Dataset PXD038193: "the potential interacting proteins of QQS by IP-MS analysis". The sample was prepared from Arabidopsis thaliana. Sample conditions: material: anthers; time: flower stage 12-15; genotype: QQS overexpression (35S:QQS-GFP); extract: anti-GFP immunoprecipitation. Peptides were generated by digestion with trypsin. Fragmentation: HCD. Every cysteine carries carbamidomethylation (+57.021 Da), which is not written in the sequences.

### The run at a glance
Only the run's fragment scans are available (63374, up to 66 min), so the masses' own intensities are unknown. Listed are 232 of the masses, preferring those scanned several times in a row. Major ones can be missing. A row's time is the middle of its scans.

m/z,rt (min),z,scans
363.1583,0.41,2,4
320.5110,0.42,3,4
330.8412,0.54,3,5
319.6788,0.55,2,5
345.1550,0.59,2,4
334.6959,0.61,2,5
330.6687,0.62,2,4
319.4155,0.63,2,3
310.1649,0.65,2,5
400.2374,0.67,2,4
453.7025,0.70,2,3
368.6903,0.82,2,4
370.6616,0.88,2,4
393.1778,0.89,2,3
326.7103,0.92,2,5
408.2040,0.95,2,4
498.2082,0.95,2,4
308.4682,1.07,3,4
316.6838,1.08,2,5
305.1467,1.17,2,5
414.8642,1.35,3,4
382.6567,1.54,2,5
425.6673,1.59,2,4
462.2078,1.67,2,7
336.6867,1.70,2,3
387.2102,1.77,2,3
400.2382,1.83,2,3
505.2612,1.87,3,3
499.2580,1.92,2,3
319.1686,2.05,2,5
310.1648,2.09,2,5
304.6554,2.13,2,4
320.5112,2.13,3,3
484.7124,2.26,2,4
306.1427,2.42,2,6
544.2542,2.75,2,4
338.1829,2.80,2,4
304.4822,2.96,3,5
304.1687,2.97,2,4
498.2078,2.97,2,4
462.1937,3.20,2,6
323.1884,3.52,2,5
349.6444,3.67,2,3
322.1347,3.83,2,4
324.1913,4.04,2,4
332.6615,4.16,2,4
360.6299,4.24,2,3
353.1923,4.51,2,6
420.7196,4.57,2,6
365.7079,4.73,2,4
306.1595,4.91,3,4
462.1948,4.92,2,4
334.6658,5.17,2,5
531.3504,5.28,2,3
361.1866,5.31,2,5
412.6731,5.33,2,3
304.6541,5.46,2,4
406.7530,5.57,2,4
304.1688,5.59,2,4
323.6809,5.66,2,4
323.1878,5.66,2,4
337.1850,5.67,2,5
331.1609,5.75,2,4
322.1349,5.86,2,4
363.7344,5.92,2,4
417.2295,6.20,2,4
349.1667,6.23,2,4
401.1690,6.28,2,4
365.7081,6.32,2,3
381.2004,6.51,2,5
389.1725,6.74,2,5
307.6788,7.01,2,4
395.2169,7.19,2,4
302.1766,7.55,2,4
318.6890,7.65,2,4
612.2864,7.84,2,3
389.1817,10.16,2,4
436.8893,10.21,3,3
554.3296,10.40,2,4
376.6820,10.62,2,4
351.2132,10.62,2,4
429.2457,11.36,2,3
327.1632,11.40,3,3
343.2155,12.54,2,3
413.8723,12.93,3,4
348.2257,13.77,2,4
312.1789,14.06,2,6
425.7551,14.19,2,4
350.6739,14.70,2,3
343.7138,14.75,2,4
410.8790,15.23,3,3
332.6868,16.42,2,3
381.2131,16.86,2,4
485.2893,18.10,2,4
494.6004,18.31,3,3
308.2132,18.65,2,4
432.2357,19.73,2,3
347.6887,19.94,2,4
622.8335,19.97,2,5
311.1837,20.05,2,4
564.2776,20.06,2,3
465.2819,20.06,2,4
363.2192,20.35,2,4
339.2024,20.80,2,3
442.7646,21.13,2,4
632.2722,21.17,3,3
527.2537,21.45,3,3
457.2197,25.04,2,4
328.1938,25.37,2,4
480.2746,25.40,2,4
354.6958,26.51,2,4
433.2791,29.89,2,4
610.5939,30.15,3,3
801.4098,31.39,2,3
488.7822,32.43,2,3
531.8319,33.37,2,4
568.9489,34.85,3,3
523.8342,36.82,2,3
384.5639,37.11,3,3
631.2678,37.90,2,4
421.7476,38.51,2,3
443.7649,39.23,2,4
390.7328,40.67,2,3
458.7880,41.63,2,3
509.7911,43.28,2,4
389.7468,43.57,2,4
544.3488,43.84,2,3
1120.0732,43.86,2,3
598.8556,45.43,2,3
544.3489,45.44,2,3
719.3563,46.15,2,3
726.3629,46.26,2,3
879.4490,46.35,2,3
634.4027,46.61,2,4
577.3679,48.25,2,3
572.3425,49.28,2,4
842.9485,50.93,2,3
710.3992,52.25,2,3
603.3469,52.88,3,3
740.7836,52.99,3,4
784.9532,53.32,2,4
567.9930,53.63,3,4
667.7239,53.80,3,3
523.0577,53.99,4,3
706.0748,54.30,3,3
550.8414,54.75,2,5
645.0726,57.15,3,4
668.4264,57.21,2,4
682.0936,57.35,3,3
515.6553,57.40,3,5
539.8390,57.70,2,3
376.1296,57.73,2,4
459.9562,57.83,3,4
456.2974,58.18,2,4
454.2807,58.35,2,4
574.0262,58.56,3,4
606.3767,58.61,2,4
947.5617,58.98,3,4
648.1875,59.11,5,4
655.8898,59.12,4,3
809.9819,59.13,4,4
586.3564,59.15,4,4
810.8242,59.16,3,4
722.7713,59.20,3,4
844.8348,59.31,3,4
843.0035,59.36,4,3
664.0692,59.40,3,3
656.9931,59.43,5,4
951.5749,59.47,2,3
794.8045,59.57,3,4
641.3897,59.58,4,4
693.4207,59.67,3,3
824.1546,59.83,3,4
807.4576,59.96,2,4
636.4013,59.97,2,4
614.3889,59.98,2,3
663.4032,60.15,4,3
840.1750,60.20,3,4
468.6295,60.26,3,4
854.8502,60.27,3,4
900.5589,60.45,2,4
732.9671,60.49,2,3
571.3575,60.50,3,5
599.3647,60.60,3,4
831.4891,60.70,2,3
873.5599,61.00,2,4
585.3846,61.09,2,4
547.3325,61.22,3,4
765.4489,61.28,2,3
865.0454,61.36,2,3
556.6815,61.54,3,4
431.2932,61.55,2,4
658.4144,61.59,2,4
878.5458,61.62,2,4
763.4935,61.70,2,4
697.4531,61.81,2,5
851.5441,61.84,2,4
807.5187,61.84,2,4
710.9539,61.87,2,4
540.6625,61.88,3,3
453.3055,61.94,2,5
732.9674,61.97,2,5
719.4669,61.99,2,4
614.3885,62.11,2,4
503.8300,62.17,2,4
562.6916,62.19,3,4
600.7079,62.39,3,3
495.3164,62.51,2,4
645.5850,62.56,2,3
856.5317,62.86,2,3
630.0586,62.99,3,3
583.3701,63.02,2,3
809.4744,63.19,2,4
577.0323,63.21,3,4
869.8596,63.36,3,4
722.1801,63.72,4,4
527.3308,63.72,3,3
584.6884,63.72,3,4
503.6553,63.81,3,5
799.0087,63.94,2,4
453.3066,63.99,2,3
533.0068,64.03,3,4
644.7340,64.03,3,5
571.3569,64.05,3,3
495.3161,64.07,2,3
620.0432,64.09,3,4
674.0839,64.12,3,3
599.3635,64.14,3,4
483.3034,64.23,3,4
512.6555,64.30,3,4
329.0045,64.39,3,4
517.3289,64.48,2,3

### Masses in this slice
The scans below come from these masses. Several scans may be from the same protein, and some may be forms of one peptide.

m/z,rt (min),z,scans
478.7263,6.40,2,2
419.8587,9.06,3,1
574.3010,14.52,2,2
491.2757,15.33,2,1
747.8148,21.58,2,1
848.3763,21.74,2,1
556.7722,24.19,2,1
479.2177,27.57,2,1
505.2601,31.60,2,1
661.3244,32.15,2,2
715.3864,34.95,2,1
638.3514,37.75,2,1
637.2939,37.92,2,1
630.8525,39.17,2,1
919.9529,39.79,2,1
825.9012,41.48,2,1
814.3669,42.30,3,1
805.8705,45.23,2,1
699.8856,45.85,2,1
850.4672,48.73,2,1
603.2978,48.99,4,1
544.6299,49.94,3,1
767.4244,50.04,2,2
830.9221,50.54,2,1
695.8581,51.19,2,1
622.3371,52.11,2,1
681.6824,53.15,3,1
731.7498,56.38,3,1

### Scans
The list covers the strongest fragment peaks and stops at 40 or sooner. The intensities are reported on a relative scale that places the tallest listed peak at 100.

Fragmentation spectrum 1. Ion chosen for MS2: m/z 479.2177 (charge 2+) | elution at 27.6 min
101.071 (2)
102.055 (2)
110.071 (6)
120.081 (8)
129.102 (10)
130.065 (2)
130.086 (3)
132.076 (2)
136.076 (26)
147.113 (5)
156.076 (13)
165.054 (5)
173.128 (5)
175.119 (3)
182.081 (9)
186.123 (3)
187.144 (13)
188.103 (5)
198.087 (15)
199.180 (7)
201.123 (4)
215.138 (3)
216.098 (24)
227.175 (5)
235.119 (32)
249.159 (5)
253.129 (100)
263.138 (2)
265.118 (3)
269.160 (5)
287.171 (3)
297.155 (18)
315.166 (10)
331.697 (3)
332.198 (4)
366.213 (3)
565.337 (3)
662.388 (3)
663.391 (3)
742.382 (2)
Candidates, best first:
  NALENYAY (low)
Peak identities:
101.071 (2) ?
102.055 (2) imm(E)
110.071 (6) ?
120.081 (8) ?
129.102 (10) ?
130.065 (2) ?
130.086 (3) ?
132.076 (2) ?
136.076 (26) imm(Y)
147.113 (5) ?
156.076 (13) ?
165.054 (5) ?
173.128 (5) ?
175.119 (3) ?
182.081 (9) y1+
186.123 (3) ?
187.144 (13) ?
188.103 (5) ?
198.087 (15) ?
199.180 (7) ?
201.123 (4) ?
215.138 (3) ?
216.098 (24) ?
227.175 (5) ?
235.119 (32) ?
249.159 (5) ?
253.129 (100) ?
263.138 (2) ?
265.118 (3) ?
269.160 (5) ?
287.171 (3) ?
297.155 (18) ?
315.166 (10) ?
331.697 (3) ?
332.198 (4) ?
366.213 (3) ?
565.337 (3) ?
662.388 (3) ?
663.391 (3) ?
742.382 (2) ?

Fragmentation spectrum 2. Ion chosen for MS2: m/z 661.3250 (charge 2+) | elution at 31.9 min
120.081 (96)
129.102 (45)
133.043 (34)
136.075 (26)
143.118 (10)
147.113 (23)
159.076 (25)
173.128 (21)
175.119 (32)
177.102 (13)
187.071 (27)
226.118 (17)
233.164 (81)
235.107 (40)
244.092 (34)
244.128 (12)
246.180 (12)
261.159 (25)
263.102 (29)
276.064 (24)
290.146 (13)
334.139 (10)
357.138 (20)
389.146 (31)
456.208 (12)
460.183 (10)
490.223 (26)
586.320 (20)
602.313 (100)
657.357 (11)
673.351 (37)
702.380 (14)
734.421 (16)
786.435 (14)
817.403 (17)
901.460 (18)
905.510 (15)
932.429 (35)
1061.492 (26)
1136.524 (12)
Candidates, best first:
  FLCDLAPGSDVK (very high)
Peak identities:
120.081 (96) imm(F)
129.102 (45) y1-H2O+
133.043 (34) imm(C(cam))
136.075 (26) ?
143.118 (10) ?
147.113 (23) y1+
159.076 (25) ?
173.128 (21) ?
175.119 (32) ?
177.102 (13) ?
187.071 (27) ?
226.118 (17) APG internal
233.164 (81) a2+
235.107 (40) ?
244.092 (34) ?
244.128 (12) ?
246.180 (12) y2+
261.159 (25) b2+
263.102 (29) ?
276.064 (24) CD internal
290.146 (13) ?
334.139 (10) ?
357.138 (20) PGSD internal
389.146 (31) LCD internal
456.208 (12) PGSDV internal
460.183 (10) CDLA internal
490.223 (26) ?
586.320 (20) ?
602.313 (100) y6+
657.357 (11) ?
673.351 (37) y7+
702.380 (14) ?
734.421 (16) ?
786.435 (14) y8+
817.403 (17) ?
901.460 (18) y9+
905.510 (15) ?
932.429 (35) ?
1061.492 (26) y10+
1136.524 (12) ?

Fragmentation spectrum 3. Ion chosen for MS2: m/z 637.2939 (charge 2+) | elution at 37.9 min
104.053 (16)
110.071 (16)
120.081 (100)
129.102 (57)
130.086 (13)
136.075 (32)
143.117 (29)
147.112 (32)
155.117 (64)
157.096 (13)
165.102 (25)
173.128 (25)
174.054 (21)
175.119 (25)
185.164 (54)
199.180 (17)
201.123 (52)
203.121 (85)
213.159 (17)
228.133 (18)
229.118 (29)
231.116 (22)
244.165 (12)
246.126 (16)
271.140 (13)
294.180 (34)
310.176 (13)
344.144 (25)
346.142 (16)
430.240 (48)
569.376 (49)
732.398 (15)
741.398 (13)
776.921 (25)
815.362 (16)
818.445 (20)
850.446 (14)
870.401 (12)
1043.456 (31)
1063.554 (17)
Candidates, best first:
  VMDIDFNEYK (very high)
Peak identities:
104.053 (16) imm(M)
110.071 (16) ?
120.081 (100) imm(F)
129.102 (57) y1-H2O+
130.086 (13) y1-NH3+
136.075 (32) imm(Y)
143.117 (29) ?
147.112 (32) y1+
155.117 (64) ?
157.096 (13) ?
165.102 (25) ?
173.128 (25) ?
174.054 (21) ?
175.119 (25) ?
185.164 (54) ?
199.180 (17) ?
201.123 (52) ?
203.121 (85) a2+
213.159 (17) ?
228.133 (18) ?
229.118 (29) ?
231.116 (22) b2+
244.165 (12) ?
246.126 (16) ?
271.140 (13) ?
294.180 (34) ?
310.176 (13) y2+
344.144 (25) DID internal
346.142 (16) b3+
430.240 (48) ?
569.376 (49) ?
732.398 (15) ?
741.398 (13) ?
776.921 (25) ?
815.362 (16) y6+
818.445 (20) ?
850.446 (14) ?
870.401 (12) ?
1043.456 (31) y8+
1063.554 (17) ?

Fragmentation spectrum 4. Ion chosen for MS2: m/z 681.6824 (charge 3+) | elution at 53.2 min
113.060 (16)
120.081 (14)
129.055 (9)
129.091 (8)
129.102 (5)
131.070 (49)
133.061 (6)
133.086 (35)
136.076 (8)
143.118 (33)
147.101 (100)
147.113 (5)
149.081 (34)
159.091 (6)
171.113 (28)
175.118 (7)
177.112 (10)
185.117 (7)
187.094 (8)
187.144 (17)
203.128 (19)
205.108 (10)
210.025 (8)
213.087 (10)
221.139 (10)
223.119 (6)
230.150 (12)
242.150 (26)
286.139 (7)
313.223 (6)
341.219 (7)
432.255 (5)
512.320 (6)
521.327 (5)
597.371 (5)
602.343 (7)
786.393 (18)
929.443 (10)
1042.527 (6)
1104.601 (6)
Candidates, best first:
  GLAVMPDLGFLSASHDGSIR (high)
Peak identities:
113.060 (16) ?
120.081 (14) imm(F)
129.055 (9) ?
129.091 (8) ?
129.102 (5) ?
131.070 (49) ?
133.061 (6) ?
133.086 (35) ?
136.076 (8) ?
143.118 (33) a2+
147.101 (100) ?
147.113 (5) ?
149.081 (34) ?
159.091 (6) ?
171.113 (28) b2+
175.118 (7) y1+
177.112 (10) ?
185.117 (7) ?
187.094 (8) ?
187.144 (17) ?
203.128 (19) ?
205.108 (10) ?
210.025 (8) ?
213.087 (10) ?
221.139 (10) ?
223.119 (6) ?
230.150 (12) ?
242.150 (26) b3+
286.139 (7) DLG internal
313.223 (6) a4+
341.219 (7) b4+
432.255 (5) y4+
512.320 (6) ?
521.327 (5) ?
597.371 (5) ?
602.343 (7) ?
786.393 (18) y15++
929.443 (10) y9+
1042.527 (6) y10+
1104.601 (6) ?

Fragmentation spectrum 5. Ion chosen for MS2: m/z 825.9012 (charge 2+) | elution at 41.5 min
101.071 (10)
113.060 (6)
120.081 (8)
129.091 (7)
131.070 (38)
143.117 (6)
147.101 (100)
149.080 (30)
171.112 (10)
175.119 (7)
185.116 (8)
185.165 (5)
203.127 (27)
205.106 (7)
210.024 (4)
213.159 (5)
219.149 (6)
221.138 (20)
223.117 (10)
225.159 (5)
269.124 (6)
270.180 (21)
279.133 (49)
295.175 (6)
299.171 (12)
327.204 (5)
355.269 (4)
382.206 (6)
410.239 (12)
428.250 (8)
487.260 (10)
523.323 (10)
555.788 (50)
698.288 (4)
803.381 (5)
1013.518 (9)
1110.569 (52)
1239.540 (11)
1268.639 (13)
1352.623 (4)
Candidates, best first:
  GLQIGGENAITCFDR (high)
Peak identities:
101.071 (10) imm(Q)
113.060 (6) ?
120.081 (8) imm(F)
129.091 (7) ?
131.070 (38) ?
143.117 (6) a2+
147.101 (100) ?
149.080 (30) ?
171.112 (10) b2+
175.119 (7) y1+
185.116 (8) ?
185.165 (5) ?
203.127 (27) ?
205.106 (7) ?
210.024 (4) ?
213.159 (5) ?
219.149 (6) ?
221.138 (20) ?
223.117 (10) ?
225.159 (5) ?
269.124 (6) ?
270.180 (21) ?
279.133 (49) ?
295.175 (6) ?
299.171 (12) b3+
327.204 (5) ?
355.269 (4) ?
382.206 (6) ?
410.239 (12) ?
428.250 (8) ?
487.260 (10) ?
523.323 (10) ?
555.788 (50) ?
698.288 (4) y5+
803.381 (5) ?
1013.518 (9) ?
1110.569 (52) ?
1239.540 (11) y11+
1268.639 (13) ?
1352.623 (4) y12+
Probably co-isolated: IGVIGTPPLGCVPSQR, charge 2, m/z 825.96; its peaks: b3+ 270.180, y4+ 487.260, y7+ 803.381, y9+ 1013.518, y10+ 1110.569, y12+ 1268.639

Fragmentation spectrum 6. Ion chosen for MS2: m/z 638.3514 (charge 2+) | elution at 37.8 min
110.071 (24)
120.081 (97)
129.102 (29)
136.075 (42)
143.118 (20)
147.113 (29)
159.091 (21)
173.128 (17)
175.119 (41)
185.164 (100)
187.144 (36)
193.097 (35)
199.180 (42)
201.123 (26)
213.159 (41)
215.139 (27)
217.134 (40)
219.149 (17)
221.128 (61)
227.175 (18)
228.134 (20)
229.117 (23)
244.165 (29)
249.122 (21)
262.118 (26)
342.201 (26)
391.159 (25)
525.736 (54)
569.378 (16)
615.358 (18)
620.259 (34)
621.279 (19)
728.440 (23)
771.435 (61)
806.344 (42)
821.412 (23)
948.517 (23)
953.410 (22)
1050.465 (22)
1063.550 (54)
Candidates, best first:
  LVDGYLQQIAR (high)
Peak identities:
110.071 (24) ?
120.081 (97) ?
129.102 (29) ?
136.075 (42) imm(Y)
143.118 (20) ?
147.113 (29) ?
159.091 (21) ?
173.128 (17) ?
175.119 (41) y1+
185.164 (100) a2+
187.144 (36) ?
193.097 (35) ?
199.180 (42) ?
201.123 (26) ?
213.159 (41) b2+
215.139 (27) ?
217.134 (40) ?
219.149 (17) ?
221.128 (61) ?
227.175 (18) ?
228.134 (20) ?
229.117 (23) ?
244.165 (29) ?
249.122 (21) ?
262.118 (26) ?
342.201 (26) ?
391.159 (25) ?
525.736 (54) ?
569.378 (16) ?
615.358 (18) y5+
620.259 (34) ?
621.279 (19) ?
728.440 (23) y6+
771.435 (61) ?
806.344 (42) ?
821.412 (23) ?
948.517 (23) y8+
953.410 (22) ?
1050.465 (22) ?
1063.550 (54) y9+

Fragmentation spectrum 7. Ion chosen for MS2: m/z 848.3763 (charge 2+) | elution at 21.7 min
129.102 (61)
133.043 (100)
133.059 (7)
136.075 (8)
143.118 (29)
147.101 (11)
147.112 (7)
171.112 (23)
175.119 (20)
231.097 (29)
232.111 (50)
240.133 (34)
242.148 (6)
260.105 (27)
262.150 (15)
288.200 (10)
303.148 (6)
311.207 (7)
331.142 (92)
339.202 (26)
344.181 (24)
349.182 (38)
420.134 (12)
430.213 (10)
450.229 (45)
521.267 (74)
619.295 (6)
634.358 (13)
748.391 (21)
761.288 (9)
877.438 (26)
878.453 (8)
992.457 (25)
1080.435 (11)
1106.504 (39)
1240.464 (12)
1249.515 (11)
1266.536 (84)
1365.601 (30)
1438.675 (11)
Candidates, best first:
  GICVCNDENLATSSR (low)
  GICVCNDENIATSSR (low)
Peak identities for the first candidate:
129.102 (61) ?
133.043 (100) imm(C(cam))
133.059 (7) ?
136.075 (8) ?
143.118 (29) a2+
147.101 (11) ?
147.112 (7) ?
171.112 (23) b2+
175.119 (20) y1+
231.097 (29) ?
232.111 (50) CV-CO internal
240.133 (34) ?
242.148 (6) ?
260.105 (27) CV internal
262.150 (15) y2+
288.200 (10) ?
303.148 (6) a3+
311.207 (7) ?
331.142 (92) b3+
339.202 (26) ?
344.181 (24) ?
349.182 (38) y3+
420.134 (12) CVC internal
430.213 (10) b4+
450.229 (45) y4+
521.267 (74) y5+
619.295 (6) ?
634.358 (13) ?
748.391 (21) y7+
761.288 (9) ?
877.438 (26) y8+
878.453 (8) ?
992.457 (25) y9+
1080.435 (11) ?
1106.504 (39) y10+
1240.464 (12) ?
1249.515 (11) y11-NH3+
1266.536 (84) y11+
1365.601 (30) y12+
1438.675 (11) ?

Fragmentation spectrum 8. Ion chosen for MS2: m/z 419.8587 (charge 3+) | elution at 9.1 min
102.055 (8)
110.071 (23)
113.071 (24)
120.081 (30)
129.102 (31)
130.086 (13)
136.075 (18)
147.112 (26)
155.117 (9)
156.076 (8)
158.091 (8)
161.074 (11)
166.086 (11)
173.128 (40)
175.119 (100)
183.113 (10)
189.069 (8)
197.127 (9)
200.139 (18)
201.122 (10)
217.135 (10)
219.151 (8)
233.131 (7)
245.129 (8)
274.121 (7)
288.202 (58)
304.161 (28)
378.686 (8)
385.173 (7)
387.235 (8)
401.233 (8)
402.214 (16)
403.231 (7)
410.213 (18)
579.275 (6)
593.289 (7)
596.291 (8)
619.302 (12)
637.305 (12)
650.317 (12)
Candidates, best first:
  NLCNHSEDIR (very high)
Peak identities:
102.055 (8) imm(E)
110.071 (23) imm(H)
113.071 (24) ?
120.081 (30) ?
129.102 (31) ?
130.086 (13) ?
136.075 (18) ?
147.112 (26) ?
155.117 (9) ?
156.076 (8) ?
158.091 (8) y1-NH3+
161.074 (11) ?
166.086 (11) ?
173.128 (40) ?
175.119 (100) y1+
183.113 (10) ?
189.069 (8) ?
197.127 (9) ?
200.139 (18) a2+
201.122 (10) ?
217.135 (10) ?
219.151 (8) ?
233.131 (7) ?
245.129 (8) ?
274.121 (7) ?
288.202 (58) y2+
304.161 (28) ?
378.686 (8) y6++
385.173 (7) ?
387.235 (8) ?
401.233 (8) ?
402.214 (16) ?
403.231 (7) y3+
410.213 (18) ?
579.275 (6) ?
593.289 (7) ?
596.291 (8) ?
619.302 (12) y5+
637.305 (12) ?
650.317 (12) ?

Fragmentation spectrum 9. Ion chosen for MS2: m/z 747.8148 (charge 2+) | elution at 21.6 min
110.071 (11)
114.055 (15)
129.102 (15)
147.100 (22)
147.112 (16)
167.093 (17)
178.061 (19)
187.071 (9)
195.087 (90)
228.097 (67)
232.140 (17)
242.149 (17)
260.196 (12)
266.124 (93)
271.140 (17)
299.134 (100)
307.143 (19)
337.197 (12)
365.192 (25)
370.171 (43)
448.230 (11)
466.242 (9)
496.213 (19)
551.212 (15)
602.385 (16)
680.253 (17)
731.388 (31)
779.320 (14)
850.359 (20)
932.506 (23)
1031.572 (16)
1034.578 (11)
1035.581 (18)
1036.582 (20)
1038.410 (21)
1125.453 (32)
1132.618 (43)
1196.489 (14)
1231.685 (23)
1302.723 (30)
Candidates, best first:
  (ac)-ANAASGMAVEDECK (very high)
Peak identities:
110.071 (11) ?
114.055 (15) b1+
129.102 (15) y1-H2O+
147.100 (22) ?
147.112 (16) y1+
167.093 (17) ?
178.061 (19) ?
187.071 (9) ?
195.087 (90) ?
228.097 (67) b2+
232.140 (17) ?
242.149 (17) ?
260.196 (12) ?
266.124 (93) ?
271.140 (17) a3+
299.134 (100) b3+
307.143 (19) y2+
337.197 (12) ?
365.192 (25) ?
370.171 (43) b4+
448.230 (11) ?
466.242 (9) ?
496.213 (19) b6-H2O+
551.212 (15) y4+
602.385 (16) ?
680.253 (17) y5+
731.388 (31) ?
779.320 (14) y6+
850.359 (20) y7+
932.506 (23) ?
1031.572 (16) ?
1034.578 (11) ?
1035.581 (18) ?
1036.582 (20) ?
1038.410 (21) ?
1125.453 (32) y10+
1132.618 (43) ?
1196.489 (14) y11+
1231.685 (23) ?
1302.723 (30) ?

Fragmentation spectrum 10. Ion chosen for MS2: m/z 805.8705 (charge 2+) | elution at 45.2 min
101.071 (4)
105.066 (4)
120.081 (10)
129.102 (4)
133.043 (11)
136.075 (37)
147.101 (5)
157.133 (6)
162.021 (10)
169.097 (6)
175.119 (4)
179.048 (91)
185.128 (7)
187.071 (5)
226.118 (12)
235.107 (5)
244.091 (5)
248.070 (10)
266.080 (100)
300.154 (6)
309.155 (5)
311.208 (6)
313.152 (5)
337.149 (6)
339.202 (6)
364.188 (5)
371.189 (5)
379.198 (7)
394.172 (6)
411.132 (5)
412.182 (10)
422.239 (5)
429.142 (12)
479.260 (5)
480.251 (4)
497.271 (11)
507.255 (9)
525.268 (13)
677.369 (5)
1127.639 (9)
Candidates, best first:
  GEGPAIGIDLGTTYSC (high)
Peak identities:
101.071 (4) ?
105.066 (4) ?
120.081 (10) ?
129.102 (4) ?
133.043 (11) imm(C(cam))
136.075 (37) imm(Y)
147.101 (5) ?
157.133 (6) AI-CO internal
162.021 (10) ?
169.097 (6) PA internal
175.119 (4) ?
179.048 (91) y1+
185.128 (7) AI internal
187.071 (5) b2+
226.118 (12) GPA internal
235.107 (5) ?
244.091 (5) b3+
248.070 (10) y2-H2O+
266.080 (100) y2+
300.154 (6) ?
309.155 (5) ?
311.208 (6) ?
313.152 (5) ?
337.149 (6) ?
339.202 (6) GPAI internal
364.188 (5) ?
371.189 (5) ?
379.198 (7) ?
394.172 (6) b5-H2O+
411.132 (5) y3-H2O+
412.182 (10) b5+
422.239 (5) ?
429.142 (12) y3+
479.260 (5) ?
480.251 (4) ?
497.271 (11) a6+
507.255 (9) b6-H2O+
525.268 (13) b6+
677.369 (5) ?
1127.639 (9) ?

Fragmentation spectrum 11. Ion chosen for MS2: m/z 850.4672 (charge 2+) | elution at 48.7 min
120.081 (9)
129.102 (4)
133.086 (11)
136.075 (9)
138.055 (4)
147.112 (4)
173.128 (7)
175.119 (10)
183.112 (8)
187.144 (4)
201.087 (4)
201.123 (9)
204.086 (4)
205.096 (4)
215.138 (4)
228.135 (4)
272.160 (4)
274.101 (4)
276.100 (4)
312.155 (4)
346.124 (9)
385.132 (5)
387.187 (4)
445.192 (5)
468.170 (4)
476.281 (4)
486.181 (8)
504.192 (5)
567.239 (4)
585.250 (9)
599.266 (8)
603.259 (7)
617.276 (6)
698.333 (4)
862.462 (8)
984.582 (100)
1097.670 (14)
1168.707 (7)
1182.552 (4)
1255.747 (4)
Candidates, best first:
  VTEDSALPANLLTTVR (high)
Peak identities:
120.081 (9) ?
129.102 (4) ?
133.086 (11) ?
136.075 (9) ?
138.055 (4) ?
147.112 (4) ?
173.128 (7) a2+
175.119 (10) y1+
183.112 (8) b2-H2O+
187.144 (4) LT-CO internal
201.087 (4) ?
201.123 (9) b2+
204.086 (4) ?
205.096 (4) ?
215.138 (4) LT internal
228.135 (4) NL internal
272.160 (4) SAL internal
274.101 (4) DSA internal
276.100 (4) ?
312.155 (4) b3-H2O+
346.124 (9) TED internal
385.132 (5) ?
387.187 (4) DSAL internal
445.192 (5) b4+
468.170 (4) ?
476.281 (4) y4+
486.181 (8) ?
504.192 (5) ?
567.239 (4) ?
585.250 (9) b6-H2O+
599.266 (8) ?
603.259 (7) b6+
617.276 (6) ?
698.333 (4) b7-H2O+
862.462 (8) ?
984.582 (100) y9+
1097.670 (14) y10+
1168.707 (7) y11+
1182.552 (4) ?
1255.747 (4) y12+

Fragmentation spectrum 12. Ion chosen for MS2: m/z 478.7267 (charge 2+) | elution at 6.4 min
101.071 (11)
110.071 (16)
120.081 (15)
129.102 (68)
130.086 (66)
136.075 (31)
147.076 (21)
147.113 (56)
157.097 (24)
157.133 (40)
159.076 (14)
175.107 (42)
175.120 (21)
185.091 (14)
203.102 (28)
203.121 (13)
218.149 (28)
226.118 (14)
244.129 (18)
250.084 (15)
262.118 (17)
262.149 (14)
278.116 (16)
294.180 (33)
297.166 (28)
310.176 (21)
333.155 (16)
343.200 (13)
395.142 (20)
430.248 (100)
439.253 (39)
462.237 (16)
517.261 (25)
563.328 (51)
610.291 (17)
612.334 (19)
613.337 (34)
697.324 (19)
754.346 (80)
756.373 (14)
Candidates, best first:
  TTGSSYNAR (very high)
Peak identities:
101.071 (11) ?
110.071 (16) ?
120.081 (15) ?
129.102 (68) ?
130.086 (66) ?
136.075 (31) imm(Y)
147.076 (21) ?
147.113 (56) ?
157.097 (24) ?
157.133 (40) ?
159.076 (14) ?
175.107 (42) a2+
175.120 (21) y1+
185.091 (14) b2-H2O+
203.102 (28) b2+
203.121 (13) ?
218.149 (28) ?
226.118 (14) ?
244.129 (18) ?
250.084 (15) ?
262.118 (17) ?
262.149 (14) ?
278.116 (16) ?
294.180 (33) ?
297.166 (28) ?
310.176 (21) ?
333.155 (16) ?
343.200 (13) ?
395.142 (20) ?
430.248 (100) ?
439.253 (39) ?
462.237 (16) ?
517.261 (25) ?
563.328 (51) ?
610.291 (17) y5+
612.334 (19) ?
613.337 (34) ?
697.324 (19) y6+
754.346 (80) y7+
756.373 (14) ?

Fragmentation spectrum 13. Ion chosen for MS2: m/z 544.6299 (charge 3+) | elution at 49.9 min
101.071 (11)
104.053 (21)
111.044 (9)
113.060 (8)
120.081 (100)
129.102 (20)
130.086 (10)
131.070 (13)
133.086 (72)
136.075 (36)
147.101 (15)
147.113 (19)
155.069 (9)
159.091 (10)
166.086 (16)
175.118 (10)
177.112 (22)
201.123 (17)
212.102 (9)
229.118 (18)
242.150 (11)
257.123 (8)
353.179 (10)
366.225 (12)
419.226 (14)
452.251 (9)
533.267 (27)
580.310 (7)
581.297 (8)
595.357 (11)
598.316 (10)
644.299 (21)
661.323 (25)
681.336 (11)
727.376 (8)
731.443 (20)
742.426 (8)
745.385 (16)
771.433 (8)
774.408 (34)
Candidates, best first:
  QQIVEFILQNSGQK (very high)
Peak identities:
101.071 (11) a1+
104.053 (21) ?
111.044 (9) ?
113.060 (8) ?
120.081 (100) imm(F)
129.102 (20) y1-H2O+
130.086 (10) y1-NH3+
131.070 (13) ?
133.086 (72) ?
136.075 (36) ?
147.101 (15) ?
147.113 (19) y1+
155.069 (9) ?
159.091 (10) ?
166.086 (16) ?
175.118 (10) ?
177.112 (22) ?
201.123 (17) VE-CO internal
212.102 (9) ?
229.118 (18) VE internal
242.150 (11) QI internal
257.123 (8) b2+
353.179 (10) b3-NH3+
366.225 (12) ?
419.226 (14) y4+
452.251 (9) b4-NH3+
533.267 (27) y5+
580.310 (7) b5-H2O+
581.297 (8) b5-NH3+
595.357 (11) ?
598.316 (10) b5+
644.299 (21) y6-NH3+
661.323 (25) y6+
681.336 (11) ?
727.376 (8) b6-H2O+
731.443 (20) ?
742.426 (8) ?
745.385 (16) b6+
771.433 (8) ?
774.408 (34) y7+

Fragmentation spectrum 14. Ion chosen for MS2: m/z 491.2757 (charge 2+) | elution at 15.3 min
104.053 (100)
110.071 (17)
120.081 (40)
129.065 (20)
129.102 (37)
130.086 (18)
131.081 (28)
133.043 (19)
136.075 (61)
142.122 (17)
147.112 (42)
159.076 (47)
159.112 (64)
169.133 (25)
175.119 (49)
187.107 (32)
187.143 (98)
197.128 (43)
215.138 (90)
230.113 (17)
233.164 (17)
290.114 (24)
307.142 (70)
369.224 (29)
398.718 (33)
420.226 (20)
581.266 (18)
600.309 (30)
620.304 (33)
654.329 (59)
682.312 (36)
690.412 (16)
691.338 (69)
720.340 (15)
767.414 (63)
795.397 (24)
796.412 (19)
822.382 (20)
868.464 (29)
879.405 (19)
Candidates, best first:
  ITLGNNPPR (very high)
Peak identities:
104.053 (100) ?
110.071 (17) ?
120.081 (40) ?
129.065 (20) ?
129.102 (37) ?
130.086 (18) ?
131.081 (28) ?
133.043 (19) ?
136.075 (61) ?
142.122 (17) ?
147.112 (42) ?
159.076 (47) ?
159.112 (64) ?
169.133 (25) ?
175.119 (49) y1+
187.107 (32) ?
187.143 (98) a2+
197.128 (43) b2-H2O+
215.138 (90) b2+
230.113 (17) ?
233.164 (17) ?
290.114 (24) ?
307.142 (70) ?
369.224 (29) y3+
398.718 (33) ?
420.226 (20) ?
581.266 (18) ?
600.309 (30) ?
620.304 (33) ?
654.329 (59) y6+
682.312 (36) ?
690.412 (16) ?
691.338 (69) ?
720.340 (15) ?
767.414 (63) y7+
795.397 (24) ?
796.412 (19) ?
822.382 (20) ?
868.464 (29) y8+
879.405 (19) ?
Probably co-isolated: TGMAEALCK, charge 2, m/z 490.73; its peaks: y1+ 147.112, b2+ 159.076, b3+ 290.114, y2+ 307.142, y3+ 420.226, y5+ 620.304, y6+ 691.338, y7+ 822.382, y8+ 879.405

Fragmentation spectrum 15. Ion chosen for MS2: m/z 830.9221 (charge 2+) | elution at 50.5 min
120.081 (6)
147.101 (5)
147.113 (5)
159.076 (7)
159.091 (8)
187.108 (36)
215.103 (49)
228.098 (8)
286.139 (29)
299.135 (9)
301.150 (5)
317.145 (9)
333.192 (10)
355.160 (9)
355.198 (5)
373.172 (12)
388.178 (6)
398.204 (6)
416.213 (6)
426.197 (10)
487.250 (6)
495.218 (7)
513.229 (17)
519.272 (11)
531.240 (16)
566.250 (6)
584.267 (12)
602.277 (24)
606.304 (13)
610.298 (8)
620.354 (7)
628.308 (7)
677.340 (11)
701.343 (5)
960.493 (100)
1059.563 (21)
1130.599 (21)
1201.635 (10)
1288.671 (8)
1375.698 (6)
Candidates, best first:
  DVASSAAVPSVASWWK (very high)
Peak identities:
120.081 (6) ?
147.101 (5) ?
147.113 (5) y1+
159.076 (7) AS internal
159.091 (8) imm(W)
187.108 (36) a2+
215.103 (49) b2+
228.098 (8) ?
286.139 (29) b3+
299.135 (9) ?
301.150 (5) ?
317.145 (9) ASSA internal
333.192 (10) y2+
355.160 (9) b4-H2O+
355.198 (5) AVPS internal
373.172 (12) b4+
388.178 (6) ?
398.204 (6) ?
416.213 (6) ?
426.197 (10) ?
487.250 (6) ?
495.218 (7) ?
513.229 (17) b6-H2O+
519.272 (11) y3+
531.240 (16) b6+
566.250 (6) ?
584.267 (12) b7-H2O+
602.277 (24) b7+
606.304 (13) y4+
610.298 (8) ?
620.354 (7) ?
628.308 (7) PSVASW internal
677.340 (11) y5+
701.343 (5) b8+
960.493 (100) y8+
1059.563 (21) y9+
1130.599 (21) y10+
1201.635 (10) y11+
1288.671 (8) y12+
1375.698 (6) y13+

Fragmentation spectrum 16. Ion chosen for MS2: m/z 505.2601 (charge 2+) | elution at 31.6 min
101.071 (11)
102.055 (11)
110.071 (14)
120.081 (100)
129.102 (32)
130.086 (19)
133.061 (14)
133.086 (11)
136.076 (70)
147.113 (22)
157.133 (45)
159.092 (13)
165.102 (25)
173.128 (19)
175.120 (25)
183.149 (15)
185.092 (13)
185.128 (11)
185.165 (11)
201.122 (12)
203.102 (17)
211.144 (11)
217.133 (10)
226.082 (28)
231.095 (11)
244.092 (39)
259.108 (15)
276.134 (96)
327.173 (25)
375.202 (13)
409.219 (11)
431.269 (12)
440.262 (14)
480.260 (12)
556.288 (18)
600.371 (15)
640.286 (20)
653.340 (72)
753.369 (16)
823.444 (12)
Candidates, best first:
  ENLPFAYR (very high)
Peak identities:
101.071 (11) ?
102.055 (11) a1+
110.071 (14) ?
120.081 (100) imm(F)
129.102 (32) ?
130.086 (19) ?
133.061 (14) ?
133.086 (11) ?
136.076 (70) imm(Y)
147.113 (22) ?
157.133 (45) ?
159.092 (13) ?
165.102 (25) ?
173.128 (19) ?
175.120 (25) y1+
183.149 (15) LP-CO internal
185.092 (13) ?
185.128 (11) ?
185.165 (11) ?
201.122 (12) ?
203.102 (17) ?
211.144 (11) LP internal
217.133 (10) ?
226.082 (28) b2-H2O+
231.095 (11) ?
244.092 (39) b2+
259.108 (15) ?
276.134 (96) ?
327.173 (25) y5++
375.202 (13) y6-NH3++
409.219 (11) y3+
431.269 (12) ?
440.262 (14) ?
480.260 (12) ?
556.288 (18) y4+
600.371 (15) ?
640.286 (20) ?
653.340 (72) y5+
753.369 (16) ?
823.444 (12) ?

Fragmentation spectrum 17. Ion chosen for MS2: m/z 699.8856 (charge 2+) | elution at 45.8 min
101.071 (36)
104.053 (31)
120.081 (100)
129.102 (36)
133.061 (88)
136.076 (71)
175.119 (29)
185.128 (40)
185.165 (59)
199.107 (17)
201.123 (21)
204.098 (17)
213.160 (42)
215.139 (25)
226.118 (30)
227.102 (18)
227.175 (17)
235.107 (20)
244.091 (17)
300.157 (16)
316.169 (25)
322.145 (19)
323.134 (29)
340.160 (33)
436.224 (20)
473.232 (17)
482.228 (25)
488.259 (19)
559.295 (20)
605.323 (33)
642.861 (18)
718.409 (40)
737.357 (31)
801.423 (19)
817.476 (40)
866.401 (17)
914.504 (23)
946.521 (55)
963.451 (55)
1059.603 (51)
Candidates, best first:
  NPQLEVITELSR (very high)
Peak identities:
101.071 (36) imm(Q)
104.053 (31) ?
120.081 (100) ?
129.102 (36) ?
133.061 (88) ?
136.076 (71) ?
175.119 (29) y1+
185.128 (40) ?
185.165 (59) ?
199.107 (17) ?
201.123 (21) ?
204.098 (17) ?
213.160 (42) ?
215.139 (25) ?
226.118 (30) ?
227.102 (18) ?
227.175 (17) ?
235.107 (20) ?
244.091 (17) ?
300.157 (16) ?
316.169 (25) ?
322.145 (19) ?
323.134 (29) b3-NH3+
340.160 (33) b3+
436.224 (20) ?
473.232 (17) ?
482.228 (25) ?
488.259 (19) ?
559.295 (20) ?
605.323 (33) y5+
642.861 (18) y11++
718.409 (40) y6+
737.357 (31) ?
801.423 (19) ?
817.476 (40) y7+
866.401 (17) ?
914.504 (23) ?
946.521 (55) y8+
963.451 (55) ?
1059.603 (51) y9+

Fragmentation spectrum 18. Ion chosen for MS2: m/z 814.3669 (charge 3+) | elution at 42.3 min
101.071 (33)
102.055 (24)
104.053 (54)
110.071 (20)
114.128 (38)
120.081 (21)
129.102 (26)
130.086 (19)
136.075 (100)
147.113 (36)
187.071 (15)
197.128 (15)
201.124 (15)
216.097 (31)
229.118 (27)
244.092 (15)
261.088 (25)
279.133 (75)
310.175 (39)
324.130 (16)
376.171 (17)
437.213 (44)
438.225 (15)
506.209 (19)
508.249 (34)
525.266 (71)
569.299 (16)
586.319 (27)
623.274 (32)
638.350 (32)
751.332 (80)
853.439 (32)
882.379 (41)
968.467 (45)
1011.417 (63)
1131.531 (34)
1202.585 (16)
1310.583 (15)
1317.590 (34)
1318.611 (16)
Candidates, best first:
  HDAIADQMEIDAYDSQISQYK (very high)
Peak identities:
101.071 (33) imm(Q)
102.055 (24) imm(E)
104.053 (54) imm(M)
110.071 (20) imm(H)
114.128 (38) ?
120.081 (21) ?
129.102 (26) y1-H2O+
130.086 (19) y1-NH3+
136.075 (100) imm(Y)
147.113 (36) y1+
187.071 (15) DA internal
197.128 (15) ?
201.124 (15) IS internal
216.097 (31) SQ internal
229.118 (27) ID internal
244.092 (15) DQ internal
261.088 (25) ME internal
279.133 (75) ?
310.175 (39) y2+
324.130 (16) b3+
376.171 (17) b7++
437.213 (44) b4+
438.225 (15) ?
506.209 (19) b9++
508.249 (34) b5+
525.266 (71) y4+
569.299 (16) ?
586.319 (27) ?
623.274 (32) b6+
638.350 (32) y5+
751.332 (80) b7+
853.439 (32) y7+
882.379 (41) b8+
968.467 (45) y8+
1011.417 (63) b9+
1131.531 (34) y9+
1202.585 (16) ?
1310.583 (15) ?
1317.590 (34) y11+
1318.611 (16) ?

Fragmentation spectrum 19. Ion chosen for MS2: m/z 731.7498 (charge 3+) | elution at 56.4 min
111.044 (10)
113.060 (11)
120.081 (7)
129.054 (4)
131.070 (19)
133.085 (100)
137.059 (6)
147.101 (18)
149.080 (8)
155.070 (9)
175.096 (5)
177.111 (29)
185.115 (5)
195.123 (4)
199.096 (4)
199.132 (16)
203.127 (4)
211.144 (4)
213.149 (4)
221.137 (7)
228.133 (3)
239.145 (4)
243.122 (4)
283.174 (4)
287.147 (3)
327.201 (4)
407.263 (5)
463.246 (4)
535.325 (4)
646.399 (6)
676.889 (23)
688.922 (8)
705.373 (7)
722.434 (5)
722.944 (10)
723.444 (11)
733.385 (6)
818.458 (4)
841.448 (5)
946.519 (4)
Candidates, best first:
  WAITAAGGIPPLVQILETGSAK (low)
Peak identities:
111.044 (10) ?
113.060 (11) ?
120.081 (7) ?
129.054 (4) ?
131.070 (19) ?
133.085 (100) ?
137.059 (6) ?
147.101 (18) ?
149.080 (8) ?
155.070 (9) ?
175.096 (5) ?
177.111 (29) ?
185.115 (5) ?
195.123 (4) ?
199.096 (4) ?
199.132 (16) ?
203.127 (4) ?
211.144 (4) ?
213.149 (4) ?
221.137 (7) ?
228.133 (3) ?
239.145 (4) ?
243.122 (4) ?
283.174 (4) ?
287.147 (3) ?
327.201 (4) ?
407.263 (5) ?
463.246 (4) y5+
535.325 (4) ?
646.399 (6) ?
676.889 (23) y13++
688.922 (8) ?
705.373 (7) y7+
722.434 (5) ?
722.944 (10) ?
723.444 (11) ?
733.385 (6) ?
818.458 (4) y8+
841.448 (5) b9+
946.519 (4) y9+

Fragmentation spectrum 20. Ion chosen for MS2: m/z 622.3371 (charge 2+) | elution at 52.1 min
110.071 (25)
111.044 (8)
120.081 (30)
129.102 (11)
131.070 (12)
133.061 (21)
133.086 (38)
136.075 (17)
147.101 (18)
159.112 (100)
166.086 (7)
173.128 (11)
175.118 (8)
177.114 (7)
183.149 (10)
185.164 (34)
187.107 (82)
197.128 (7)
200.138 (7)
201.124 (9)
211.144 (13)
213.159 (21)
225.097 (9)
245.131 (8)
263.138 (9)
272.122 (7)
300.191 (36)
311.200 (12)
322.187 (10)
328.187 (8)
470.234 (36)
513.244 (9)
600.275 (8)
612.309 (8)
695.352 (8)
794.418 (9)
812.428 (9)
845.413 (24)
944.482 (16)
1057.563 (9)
Candidates, best first:
  SVIVDFIHSLN (very high)
Peak identities:
110.071 (25) imm(H)
111.044 (8) ?
120.081 (30) imm(F)
129.102 (11) ?
131.070 (12) ?
133.061 (21) y1+
133.086 (38) ?
136.075 (17) ?
147.101 (18) ?
159.112 (100) a2+
166.086 (7) ?
173.128 (11) SL-CO internal
175.118 (8) ?
177.114 (7) ?
183.149 (10) ?
185.164 (34) VI-CO internal
187.107 (82) b2+
197.128 (7) ?
200.138 (7) ?
201.124 (9) SL internal
211.144 (13) ?
213.159 (21) VI internal
225.097 (9) HS internal
245.131 (8) ?
263.138 (9) ?
272.122 (7) ?
300.191 (36) b3+
311.200 (12) ?
322.187 (10) ?
328.187 (8) IVD internal
470.234 (36) y4+
513.244 (9) DFIH internal
600.275 (8) ?
612.309 (8) ?
695.352 (8) ?
794.418 (9) ?
812.428 (9) ?
845.413 (24) y7+
944.482 (16) y8+
1057.563 (9) y9+

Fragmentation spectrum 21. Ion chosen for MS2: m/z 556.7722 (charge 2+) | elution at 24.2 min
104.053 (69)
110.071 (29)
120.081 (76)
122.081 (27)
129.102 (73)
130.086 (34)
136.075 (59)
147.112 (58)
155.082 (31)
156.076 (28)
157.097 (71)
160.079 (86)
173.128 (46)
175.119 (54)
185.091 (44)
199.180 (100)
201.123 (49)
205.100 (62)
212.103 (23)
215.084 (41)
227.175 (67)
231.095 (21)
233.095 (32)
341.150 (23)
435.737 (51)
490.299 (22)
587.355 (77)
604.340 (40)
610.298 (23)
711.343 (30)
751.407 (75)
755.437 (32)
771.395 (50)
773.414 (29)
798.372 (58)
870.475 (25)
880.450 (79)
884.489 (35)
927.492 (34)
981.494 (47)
Candidates, best first:
  MTEFNTTLR (very high)
Peak identities:
104.053 (69) imm(M)
110.071 (29) ?
120.081 (76) imm(F)
122.081 (27) ?
129.102 (73) ?
130.086 (34) ?
136.075 (59) ?
147.112 (58) ?
155.082 (31) ?
156.076 (28) ?
157.097 (71) ?
160.079 (86) ?
173.128 (46) ?
175.119 (54) y1+
185.091 (44) ?
199.180 (100) ?
201.123 (49) ?
205.100 (62) a2+
212.103 (23) ?
215.084 (41) b2-H2O+
227.175 (67) ?
231.095 (21) ?
233.095 (32) b2+
341.150 (23) ?
435.737 (51) ?
490.299 (22) y4+
587.355 (77) ?
604.340 (40) y5+
610.298 (23) ?
711.343 (30) ?
751.407 (75) y6+
755.437 (32) ?
771.395 (50) ?
773.414 (29) ?
798.372 (58) ?
870.475 (25) ?
880.450 (79) y7+
884.489 (35) ?
927.492 (34) ?
981.494 (47) y8+

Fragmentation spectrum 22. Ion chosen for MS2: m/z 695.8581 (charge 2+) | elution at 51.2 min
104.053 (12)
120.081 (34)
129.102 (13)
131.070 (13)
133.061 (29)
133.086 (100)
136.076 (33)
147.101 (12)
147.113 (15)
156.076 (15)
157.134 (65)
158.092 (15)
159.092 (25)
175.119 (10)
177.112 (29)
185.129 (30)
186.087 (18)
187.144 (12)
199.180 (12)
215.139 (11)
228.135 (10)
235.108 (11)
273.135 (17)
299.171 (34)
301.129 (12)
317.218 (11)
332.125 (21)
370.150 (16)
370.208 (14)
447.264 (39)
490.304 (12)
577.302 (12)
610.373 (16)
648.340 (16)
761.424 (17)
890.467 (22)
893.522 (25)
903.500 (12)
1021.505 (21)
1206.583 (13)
Candidates, best first:
  AINAMELAMEGLK (very high)
Peak identities:
104.053 (12) imm(M)
120.081 (34) ?
129.102 (13) y1-H2O+
131.070 (13) ?
133.061 (29) ?
133.086 (100) ?
136.076 (33) ?
147.101 (12) ?
147.113 (15) y1+
156.076 (15) ?
157.134 (65) a2+
158.092 (15) ?
159.092 (25) ?
175.119 (10) ?
177.112 (29) ?
185.129 (30) b2+
186.087 (18) ?
187.144 (12) ?
199.180 (12) ?
215.139 (11) ?
228.135 (10) ?
235.108 (11) ?
273.135 (17) ?
299.171 (34) b3+
301.129 (12) ?
317.218 (11) y3+
332.125 (21) ?
370.150 (16) ?
370.208 (14) b4+
447.264 (39) ?
490.304 (12) ?
577.302 (12) y5+
610.373 (16) ?
648.340 (16) y6+
761.424 (17) y7+
890.467 (22) y8+
893.522 (25) ?
903.500 (12) ?
1021.505 (21) y9+
1206.583 (13) y11+

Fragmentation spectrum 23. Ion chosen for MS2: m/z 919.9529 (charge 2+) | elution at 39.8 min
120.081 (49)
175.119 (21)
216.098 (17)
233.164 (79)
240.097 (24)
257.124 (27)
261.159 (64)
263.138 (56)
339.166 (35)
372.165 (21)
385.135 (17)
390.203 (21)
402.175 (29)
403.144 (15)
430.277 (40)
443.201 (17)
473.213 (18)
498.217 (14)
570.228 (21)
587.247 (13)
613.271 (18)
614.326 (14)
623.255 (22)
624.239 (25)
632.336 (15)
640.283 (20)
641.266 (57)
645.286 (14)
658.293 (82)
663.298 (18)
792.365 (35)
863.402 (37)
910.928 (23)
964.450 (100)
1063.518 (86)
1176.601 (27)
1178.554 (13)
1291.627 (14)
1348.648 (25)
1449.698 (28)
Candidates, best first:
  FLETGDIVTACSDGVVR (very high)
Peak identities:
120.081 (49) imm(F)
175.119 (21) y1+
216.098 (17) ?
233.164 (79) a2+
240.097 (24) ?
257.124 (27) ?
261.159 (64) b2+
263.138 (56) ?
339.166 (35) ?
372.165 (21) ?
385.135 (17) ?
390.203 (21) b3+
402.175 (29) ?
403.144 (15) ETGD internal
430.277 (40) y4+
443.201 (17) ?
473.213 (18) ?
498.217 (14) ?
570.228 (21) ?
587.247 (13) ?
613.271 (18) ?
614.326 (14) y6-H2O+
623.255 (22) ?
624.239 (25) ?
632.336 (15) y6+
640.283 (20) ?
641.266 (57) ?
645.286 (14) b6-H2O+
658.293 (82) ?
663.298 (18) b6+
792.365 (35) y7+
863.402 (37) y8+
910.928 (23) ?
964.450 (100) y9+
1063.518 (86) y10+
1176.601 (27) y11+
1178.554 (13) ?
1291.627 (14) y12+
1348.648 (25) y13+
1449.698 (28) y14+

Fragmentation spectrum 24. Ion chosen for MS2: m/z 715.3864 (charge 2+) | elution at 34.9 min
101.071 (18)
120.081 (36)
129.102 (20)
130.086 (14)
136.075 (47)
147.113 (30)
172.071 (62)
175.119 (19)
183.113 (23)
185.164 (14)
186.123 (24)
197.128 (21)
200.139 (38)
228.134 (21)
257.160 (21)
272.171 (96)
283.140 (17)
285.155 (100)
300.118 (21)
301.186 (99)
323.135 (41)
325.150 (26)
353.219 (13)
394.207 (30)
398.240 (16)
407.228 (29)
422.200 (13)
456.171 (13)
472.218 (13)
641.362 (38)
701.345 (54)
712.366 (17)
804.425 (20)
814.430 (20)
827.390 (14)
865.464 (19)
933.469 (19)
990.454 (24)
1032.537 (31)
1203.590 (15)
Candidates, best first:
  GNLIVEYPGSVPGK (very high)
Peak identities:
101.071 (18) ?
120.081 (36) ?
129.102 (20) y1-H2O+
130.086 (14) y1-NH3+
136.075 (47) imm(Y)
147.113 (30) y1+
172.071 (62) b2+
175.119 (19) ?
183.113 (23) ?
185.164 (14) ?
186.123 (24) y2-H2O+
197.128 (21) VP internal
200.139 (38) NL-CO internal
228.134 (21) NL internal
257.160 (21) a3+
272.171 (96) ?
283.140 (17) ?
285.155 (100) b3+
300.118 (21) ?
301.186 (99) y3+
323.135 (41) ?
325.150 (26) ?
353.219 (13) ?
394.207 (30) y8-NH3++
398.240 (16) b4+
407.228 (29) ?
422.200 (13) ?
456.171 (13) ?
472.218 (13) ?
641.362 (38) y7+
701.345 (54) ?
712.366 (17) ?
804.425 (20) y8+
814.430 (20) ?
827.390 (14) ?
865.464 (19) ?
933.469 (19) y9+
990.454 (24) ?
1032.537 (31) y10+
1203.590 (15) ?

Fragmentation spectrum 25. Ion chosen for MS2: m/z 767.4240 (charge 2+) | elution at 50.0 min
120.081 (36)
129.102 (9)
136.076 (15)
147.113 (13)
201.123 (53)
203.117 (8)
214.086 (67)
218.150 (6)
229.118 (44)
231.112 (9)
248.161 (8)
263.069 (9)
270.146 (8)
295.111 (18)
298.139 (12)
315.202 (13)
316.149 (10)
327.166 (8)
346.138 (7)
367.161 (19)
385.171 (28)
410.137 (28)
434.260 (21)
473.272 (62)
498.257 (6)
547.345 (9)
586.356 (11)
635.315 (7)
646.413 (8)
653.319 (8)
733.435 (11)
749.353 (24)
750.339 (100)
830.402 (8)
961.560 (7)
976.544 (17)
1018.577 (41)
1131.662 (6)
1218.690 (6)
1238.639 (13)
Candidates, best first:
  DLSSIGDTVVISVTK (very high)
Peak identities:
120.081 (36) ?
129.102 (9) y1-H2O+
136.076 (15) ?
147.113 (13) y1+
201.123 (53) a2+
203.117 (8) ?
214.086 (67) ?
218.150 (6) ?
229.118 (44) b2+
231.112 (9) ?
248.161 (8) y2+
263.069 (9) ?
270.146 (8) ?
295.111 (18) ?
298.139 (12) b3-H2O+
315.202 (13) ?
316.149 (10) b3+
327.166 (8) ?
346.138 (7) ?
367.161 (19) ?
385.171 (28) b4-H2O+
410.137 (28) ?
434.260 (21) y4+
473.272 (62) ?
498.257 (6) b5-H2O+
547.345 (9) y5+
586.356 (11) ?
635.315 (7) ?
646.413 (8) y6+
653.319 (8) ?
733.435 (11) ?
749.353 (24) ?
750.339 (100) ?
830.402 (8) ?
961.560 (7) y9+
976.544 (17) ?
1018.577 (41) y10+
1131.662 (6) y11+
1218.690 (6) y12+
1238.639 (13) ?

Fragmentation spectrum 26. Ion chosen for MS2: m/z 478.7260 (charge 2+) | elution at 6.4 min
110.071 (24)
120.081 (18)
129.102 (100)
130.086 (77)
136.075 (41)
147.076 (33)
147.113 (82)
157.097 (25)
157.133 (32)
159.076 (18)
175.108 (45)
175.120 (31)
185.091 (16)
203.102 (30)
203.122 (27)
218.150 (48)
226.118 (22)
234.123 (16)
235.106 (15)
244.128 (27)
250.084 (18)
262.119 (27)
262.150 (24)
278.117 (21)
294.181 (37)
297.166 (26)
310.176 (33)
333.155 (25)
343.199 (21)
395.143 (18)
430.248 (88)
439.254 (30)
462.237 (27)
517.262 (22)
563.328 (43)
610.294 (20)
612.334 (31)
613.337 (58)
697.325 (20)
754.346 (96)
The same precursor as scan 12 and at about the same time. Recurring here: scan 12's b2+, y1+, y5+, y6+ and y7+.
Candidates, best first:
  TTGSSYNAR (very high)
Peak identities:
110.071 (24) ?
120.081 (18) ?
129.102 (100) ?
130.086 (77) ?
136.075 (41) imm(Y)
147.076 (33) ?
147.113 (82) ?
157.097 (25) ?
157.133 (32) ?
159.076 (18) ?
175.108 (45) a2+
175.120 (31) y1+
185.091 (16) b2-H2O+
203.102 (30) b2+
203.122 (27) ?
218.150 (48) ?
226.118 (22) ?
234.123 (16) ?
235.106 (15) ?
244.128 (27) ?
250.084 (18) ?
262.119 (27) ?
262.150 (24) ?
278.117 (21) ?
294.181 (37) ?
297.166 (26) ?
310.176 (33) ?
333.155 (25) ?
343.199 (21) ?
395.143 (18) ?
430.248 (88) ?
439.254 (30) ?
462.237 (27) ?
517.262 (22) ?
563.328 (43) ?
610.294 (20) y5+
612.334 (31) ?
613.337 (58) ?
697.325 (20) y6+
754.346 (96) y7+

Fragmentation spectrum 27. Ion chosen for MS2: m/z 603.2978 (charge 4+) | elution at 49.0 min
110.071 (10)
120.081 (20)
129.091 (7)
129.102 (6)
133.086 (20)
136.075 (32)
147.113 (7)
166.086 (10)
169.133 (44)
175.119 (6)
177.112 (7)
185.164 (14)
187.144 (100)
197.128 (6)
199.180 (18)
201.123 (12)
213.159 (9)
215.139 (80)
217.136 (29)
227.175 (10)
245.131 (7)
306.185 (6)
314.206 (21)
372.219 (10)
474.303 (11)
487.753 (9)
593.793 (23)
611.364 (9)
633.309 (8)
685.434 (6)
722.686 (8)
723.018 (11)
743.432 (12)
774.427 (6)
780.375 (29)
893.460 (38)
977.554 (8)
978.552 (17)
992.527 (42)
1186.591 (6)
Candidates, best first:
  LMDIDSEHLGIPDAEYHSIVR (high)
Peak identities:
110.071 (10) imm(H)
120.081 (20) ?
129.091 (7) ?
129.102 (6) ?
133.086 (20) ?
136.075 (32) imm(Y)
147.113 (7) ?
166.086 (10) ?
169.133 (44) ?
175.119 (6) y1+
177.112 (7) ?
185.164 (14) ?
187.144 (100) ?
197.128 (6) ?
199.180 (18) ?
201.123 (12) ?
213.159 (9) ?
215.139 (80) ?
217.136 (29) a2+
227.175 (10) ?
245.131 (7) b2+
306.185 (6) y5++
314.206 (21) ?
372.219 (10) ?
474.303 (11) y4+
487.753 (9) y8++
593.793 (23) y10++
611.364 (9) y5+
633.309 (8) ?
685.434 (6) ?
722.686 (8) y19+++
723.018 (11) y19+++ isotope
743.432 (12) ?
774.427 (6) y6+
780.375 (29) ?
893.460 (38) ?
977.554 (8) ?
978.552 (17) ?
992.527 (42) ?
1186.591 (6) y10+

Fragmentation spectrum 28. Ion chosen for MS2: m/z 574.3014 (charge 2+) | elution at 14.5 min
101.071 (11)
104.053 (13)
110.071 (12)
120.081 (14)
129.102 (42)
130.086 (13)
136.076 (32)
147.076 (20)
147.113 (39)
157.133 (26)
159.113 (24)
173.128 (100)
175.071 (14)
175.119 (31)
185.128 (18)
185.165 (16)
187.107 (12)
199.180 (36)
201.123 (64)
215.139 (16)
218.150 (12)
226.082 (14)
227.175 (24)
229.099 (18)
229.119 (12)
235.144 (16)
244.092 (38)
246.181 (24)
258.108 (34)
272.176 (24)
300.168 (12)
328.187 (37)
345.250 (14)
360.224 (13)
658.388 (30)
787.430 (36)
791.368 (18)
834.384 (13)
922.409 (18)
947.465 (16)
Candidates, best first:
  SSSVEGQIAAAK (very high)
Peak identities:
101.071 (11) imm(Q)
104.053 (13) ?
110.071 (12) ?
120.081 (14) ?
129.102 (42) y1-H2O+
130.086 (13) y1-NH3+
136.076 (32) ?
147.076 (20) a2+
147.113 (39) y1+
157.133 (26) ?
159.113 (24) ?
173.128 (100) ?
175.071 (14) b2+
175.119 (31) ?
185.128 (18) ?
185.165 (16) ?
187.107 (12) ?
199.180 (36) ?
201.123 (64) y2-NH3+
215.139 (16) ?
218.150 (12) y2+
226.082 (14) ?
227.175 (24) ?
229.099 (18) ?
229.119 (12) ?
235.144 (16) ?
244.092 (38) b3-H2O+
246.181 (24) ?
258.108 (34) ?
272.176 (24) ?
300.168 (12) ?
328.187 (37) ?
345.250 (14) ?
360.224 (13) y4+
658.388 (30) y7+
787.430 (36) y8+
791.368 (18) ?
834.384 (13) ?
922.409 (18) ?
947.465 (16) ?

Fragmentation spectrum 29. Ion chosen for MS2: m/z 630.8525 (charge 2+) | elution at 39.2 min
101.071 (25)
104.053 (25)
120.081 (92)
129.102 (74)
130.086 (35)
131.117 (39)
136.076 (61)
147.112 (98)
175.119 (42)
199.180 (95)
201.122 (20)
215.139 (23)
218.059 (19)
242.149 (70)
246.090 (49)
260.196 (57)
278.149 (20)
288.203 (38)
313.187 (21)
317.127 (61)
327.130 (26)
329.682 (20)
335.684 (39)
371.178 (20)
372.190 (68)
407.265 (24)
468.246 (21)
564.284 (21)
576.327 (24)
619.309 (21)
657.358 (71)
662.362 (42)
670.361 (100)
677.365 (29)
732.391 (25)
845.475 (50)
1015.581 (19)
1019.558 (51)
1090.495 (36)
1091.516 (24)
Candidates, best first:
  IQAATVLGSLCK (high)
Peak identities:
101.071 (25) imm(Q)
104.053 (25) ?
120.081 (92) ?
129.102 (74) y1-H2O+
130.086 (35) y1-NH3+
131.117 (39) ?
136.076 (61) ?
147.112 (98) y1+
175.119 (42) ?
199.180 (95) ?
201.122 (20) ?
215.139 (23) ?
218.059 (19) ?
242.149 (70) b2+
246.090 (49) ?
260.196 (57) ?
278.149 (20) ?
288.203 (38) ?
313.187 (21) b3+
317.127 (61) ?
327.130 (26) ?
329.682 (20) ?
335.684 (39) ?
371.178 (20) ?
372.190 (68) QAAT internal
407.265 (24) ?
468.246 (21) b5-NH3+
564.284 (21) y5+
576.327 (24) ?
619.309 (21) ?
657.358 (71) ?
662.362 (42) ?
670.361 (100) ?
677.365 (29) y6+
732.391 (25) ?
845.475 (50) ?
1015.581 (19) ?
1019.558 (51) y10+
1090.495 (36) ?
1091.516 (24) ?

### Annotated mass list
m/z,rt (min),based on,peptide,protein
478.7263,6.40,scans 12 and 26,TTGSSYNAR,EXL2
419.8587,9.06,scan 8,NLCNHSEDIR,CSI1
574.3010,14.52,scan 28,SSSVEGQIAAAK,CSI1
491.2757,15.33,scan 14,ITLGNNPPR,CSI1
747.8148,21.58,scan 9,(ac)-ANAASGMAVEDECK,ADF12 (or a close relative)
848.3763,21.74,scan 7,GICVCNDENLATSSR (I or L uncertain),hypothetical protein (A0A7G2EML3)
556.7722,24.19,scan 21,MTEFNTTLR,hypothetical protein (A0A7G2EML3)
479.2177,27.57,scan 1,NALENYAY (only a guess),"HSP70-1 (or a close relative), if the peptide is right"
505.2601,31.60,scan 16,ENLPFAYR,hypothetical protein (A0A7G2EML3)
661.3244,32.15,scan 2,FLCDLAPGSDVK,LFNR2
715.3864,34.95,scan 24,GNLIVEYPGSVPGK,At4g17830
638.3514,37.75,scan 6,LVDGYLQQIAR,At1g67900
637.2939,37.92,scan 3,VMDIDFNEYK,hypothetical protein (A0A7G2EML3)
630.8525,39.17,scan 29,IQAATVLGSLCK,CSI1
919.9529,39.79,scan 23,FLETGDIVTACSDGVVR,hypothetical protein (A0A7G2EML3)
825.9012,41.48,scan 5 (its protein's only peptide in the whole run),GLQIGGENAITCFDR,BAM8 (rests on one peptide)
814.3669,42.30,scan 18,HDAIADQMEIDAYDSQISQYK,hypothetical protein (A0A7G2EML3)
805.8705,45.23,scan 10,GEGPAIGIDLGTTYSC,HSP70-1 (or a close relative)
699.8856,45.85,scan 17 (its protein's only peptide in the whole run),NPQLEVITELSR,Large ribosomal subunit protein mL43 (F4J9E4) (rests on one peptide)
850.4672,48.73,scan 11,VTEDSALPANLLTTVR,hypothetical protein (A0A7G2EML3)
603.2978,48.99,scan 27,LMDIDSEHLGIPDAEYHSIVR,PCNA (or a close relative)
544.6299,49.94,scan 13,QQIVEFILQNSGQK,hypothetical protein (A0A7G2EML3)
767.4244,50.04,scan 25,DLSSIGDTVVISVTK,PCNA (or a close relative)
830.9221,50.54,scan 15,DVASSAAVPSVASWWK,EXL2
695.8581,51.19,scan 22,AINAMELAMEGLK,At4g17830
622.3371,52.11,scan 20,SVIVDFIHSLN,EXL2
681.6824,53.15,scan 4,GLAVMPDLGFLSASHDGSIR,hypothetical protein (A0A7G2EML3)
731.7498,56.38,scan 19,WAITAAGGIPPLVQILETGSAK (uncertain),"CSI1, if the peptide is right"

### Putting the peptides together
- Scans 3, 4, 7, 11, 13, 16, 18, 21 and 23: 9 peptides of hypothetical protein (AT9943_LOCUS11431, A0A7G2EML3). These scans cover residues 30-39, 53-67, 223-242, 304-320, 326-346, 457-478, 536-544 and 638-653 of its 788 residues.
- Scans 8, 14, 28 and 29: 4 peptides of Protein CELLULOSE SYNTHASE INTERACTIVE 1 (CSI1, F4IIM1). These scans cover residues 124-135, 158-169, 561-570 and 2055-2063 of its 2150 residues. Scan 19 may belong here too.
- Scans 12, 15, 20 and 26: 3 peptides of Protein EXORDIUM-like 2 (EXL2, Q9FE06). These scans cover residues 61-71, 74-89 and 273-281 of its 305 residues.
- Scans 22 and 24: 2 peptides of Acetylornithine deacetylase (At4g17830, Q9C5C4). These scans cover residues 80-93 and 231-243 of its 440 residues.
- Scans 25 and 27: 2 peptides of Proliferating cellular nuclear antigen 1 (PCNA, Q9M7Q7). These scans cover residues 118-138 and 150-164 of its 263 residues. Each could also come from a close relative.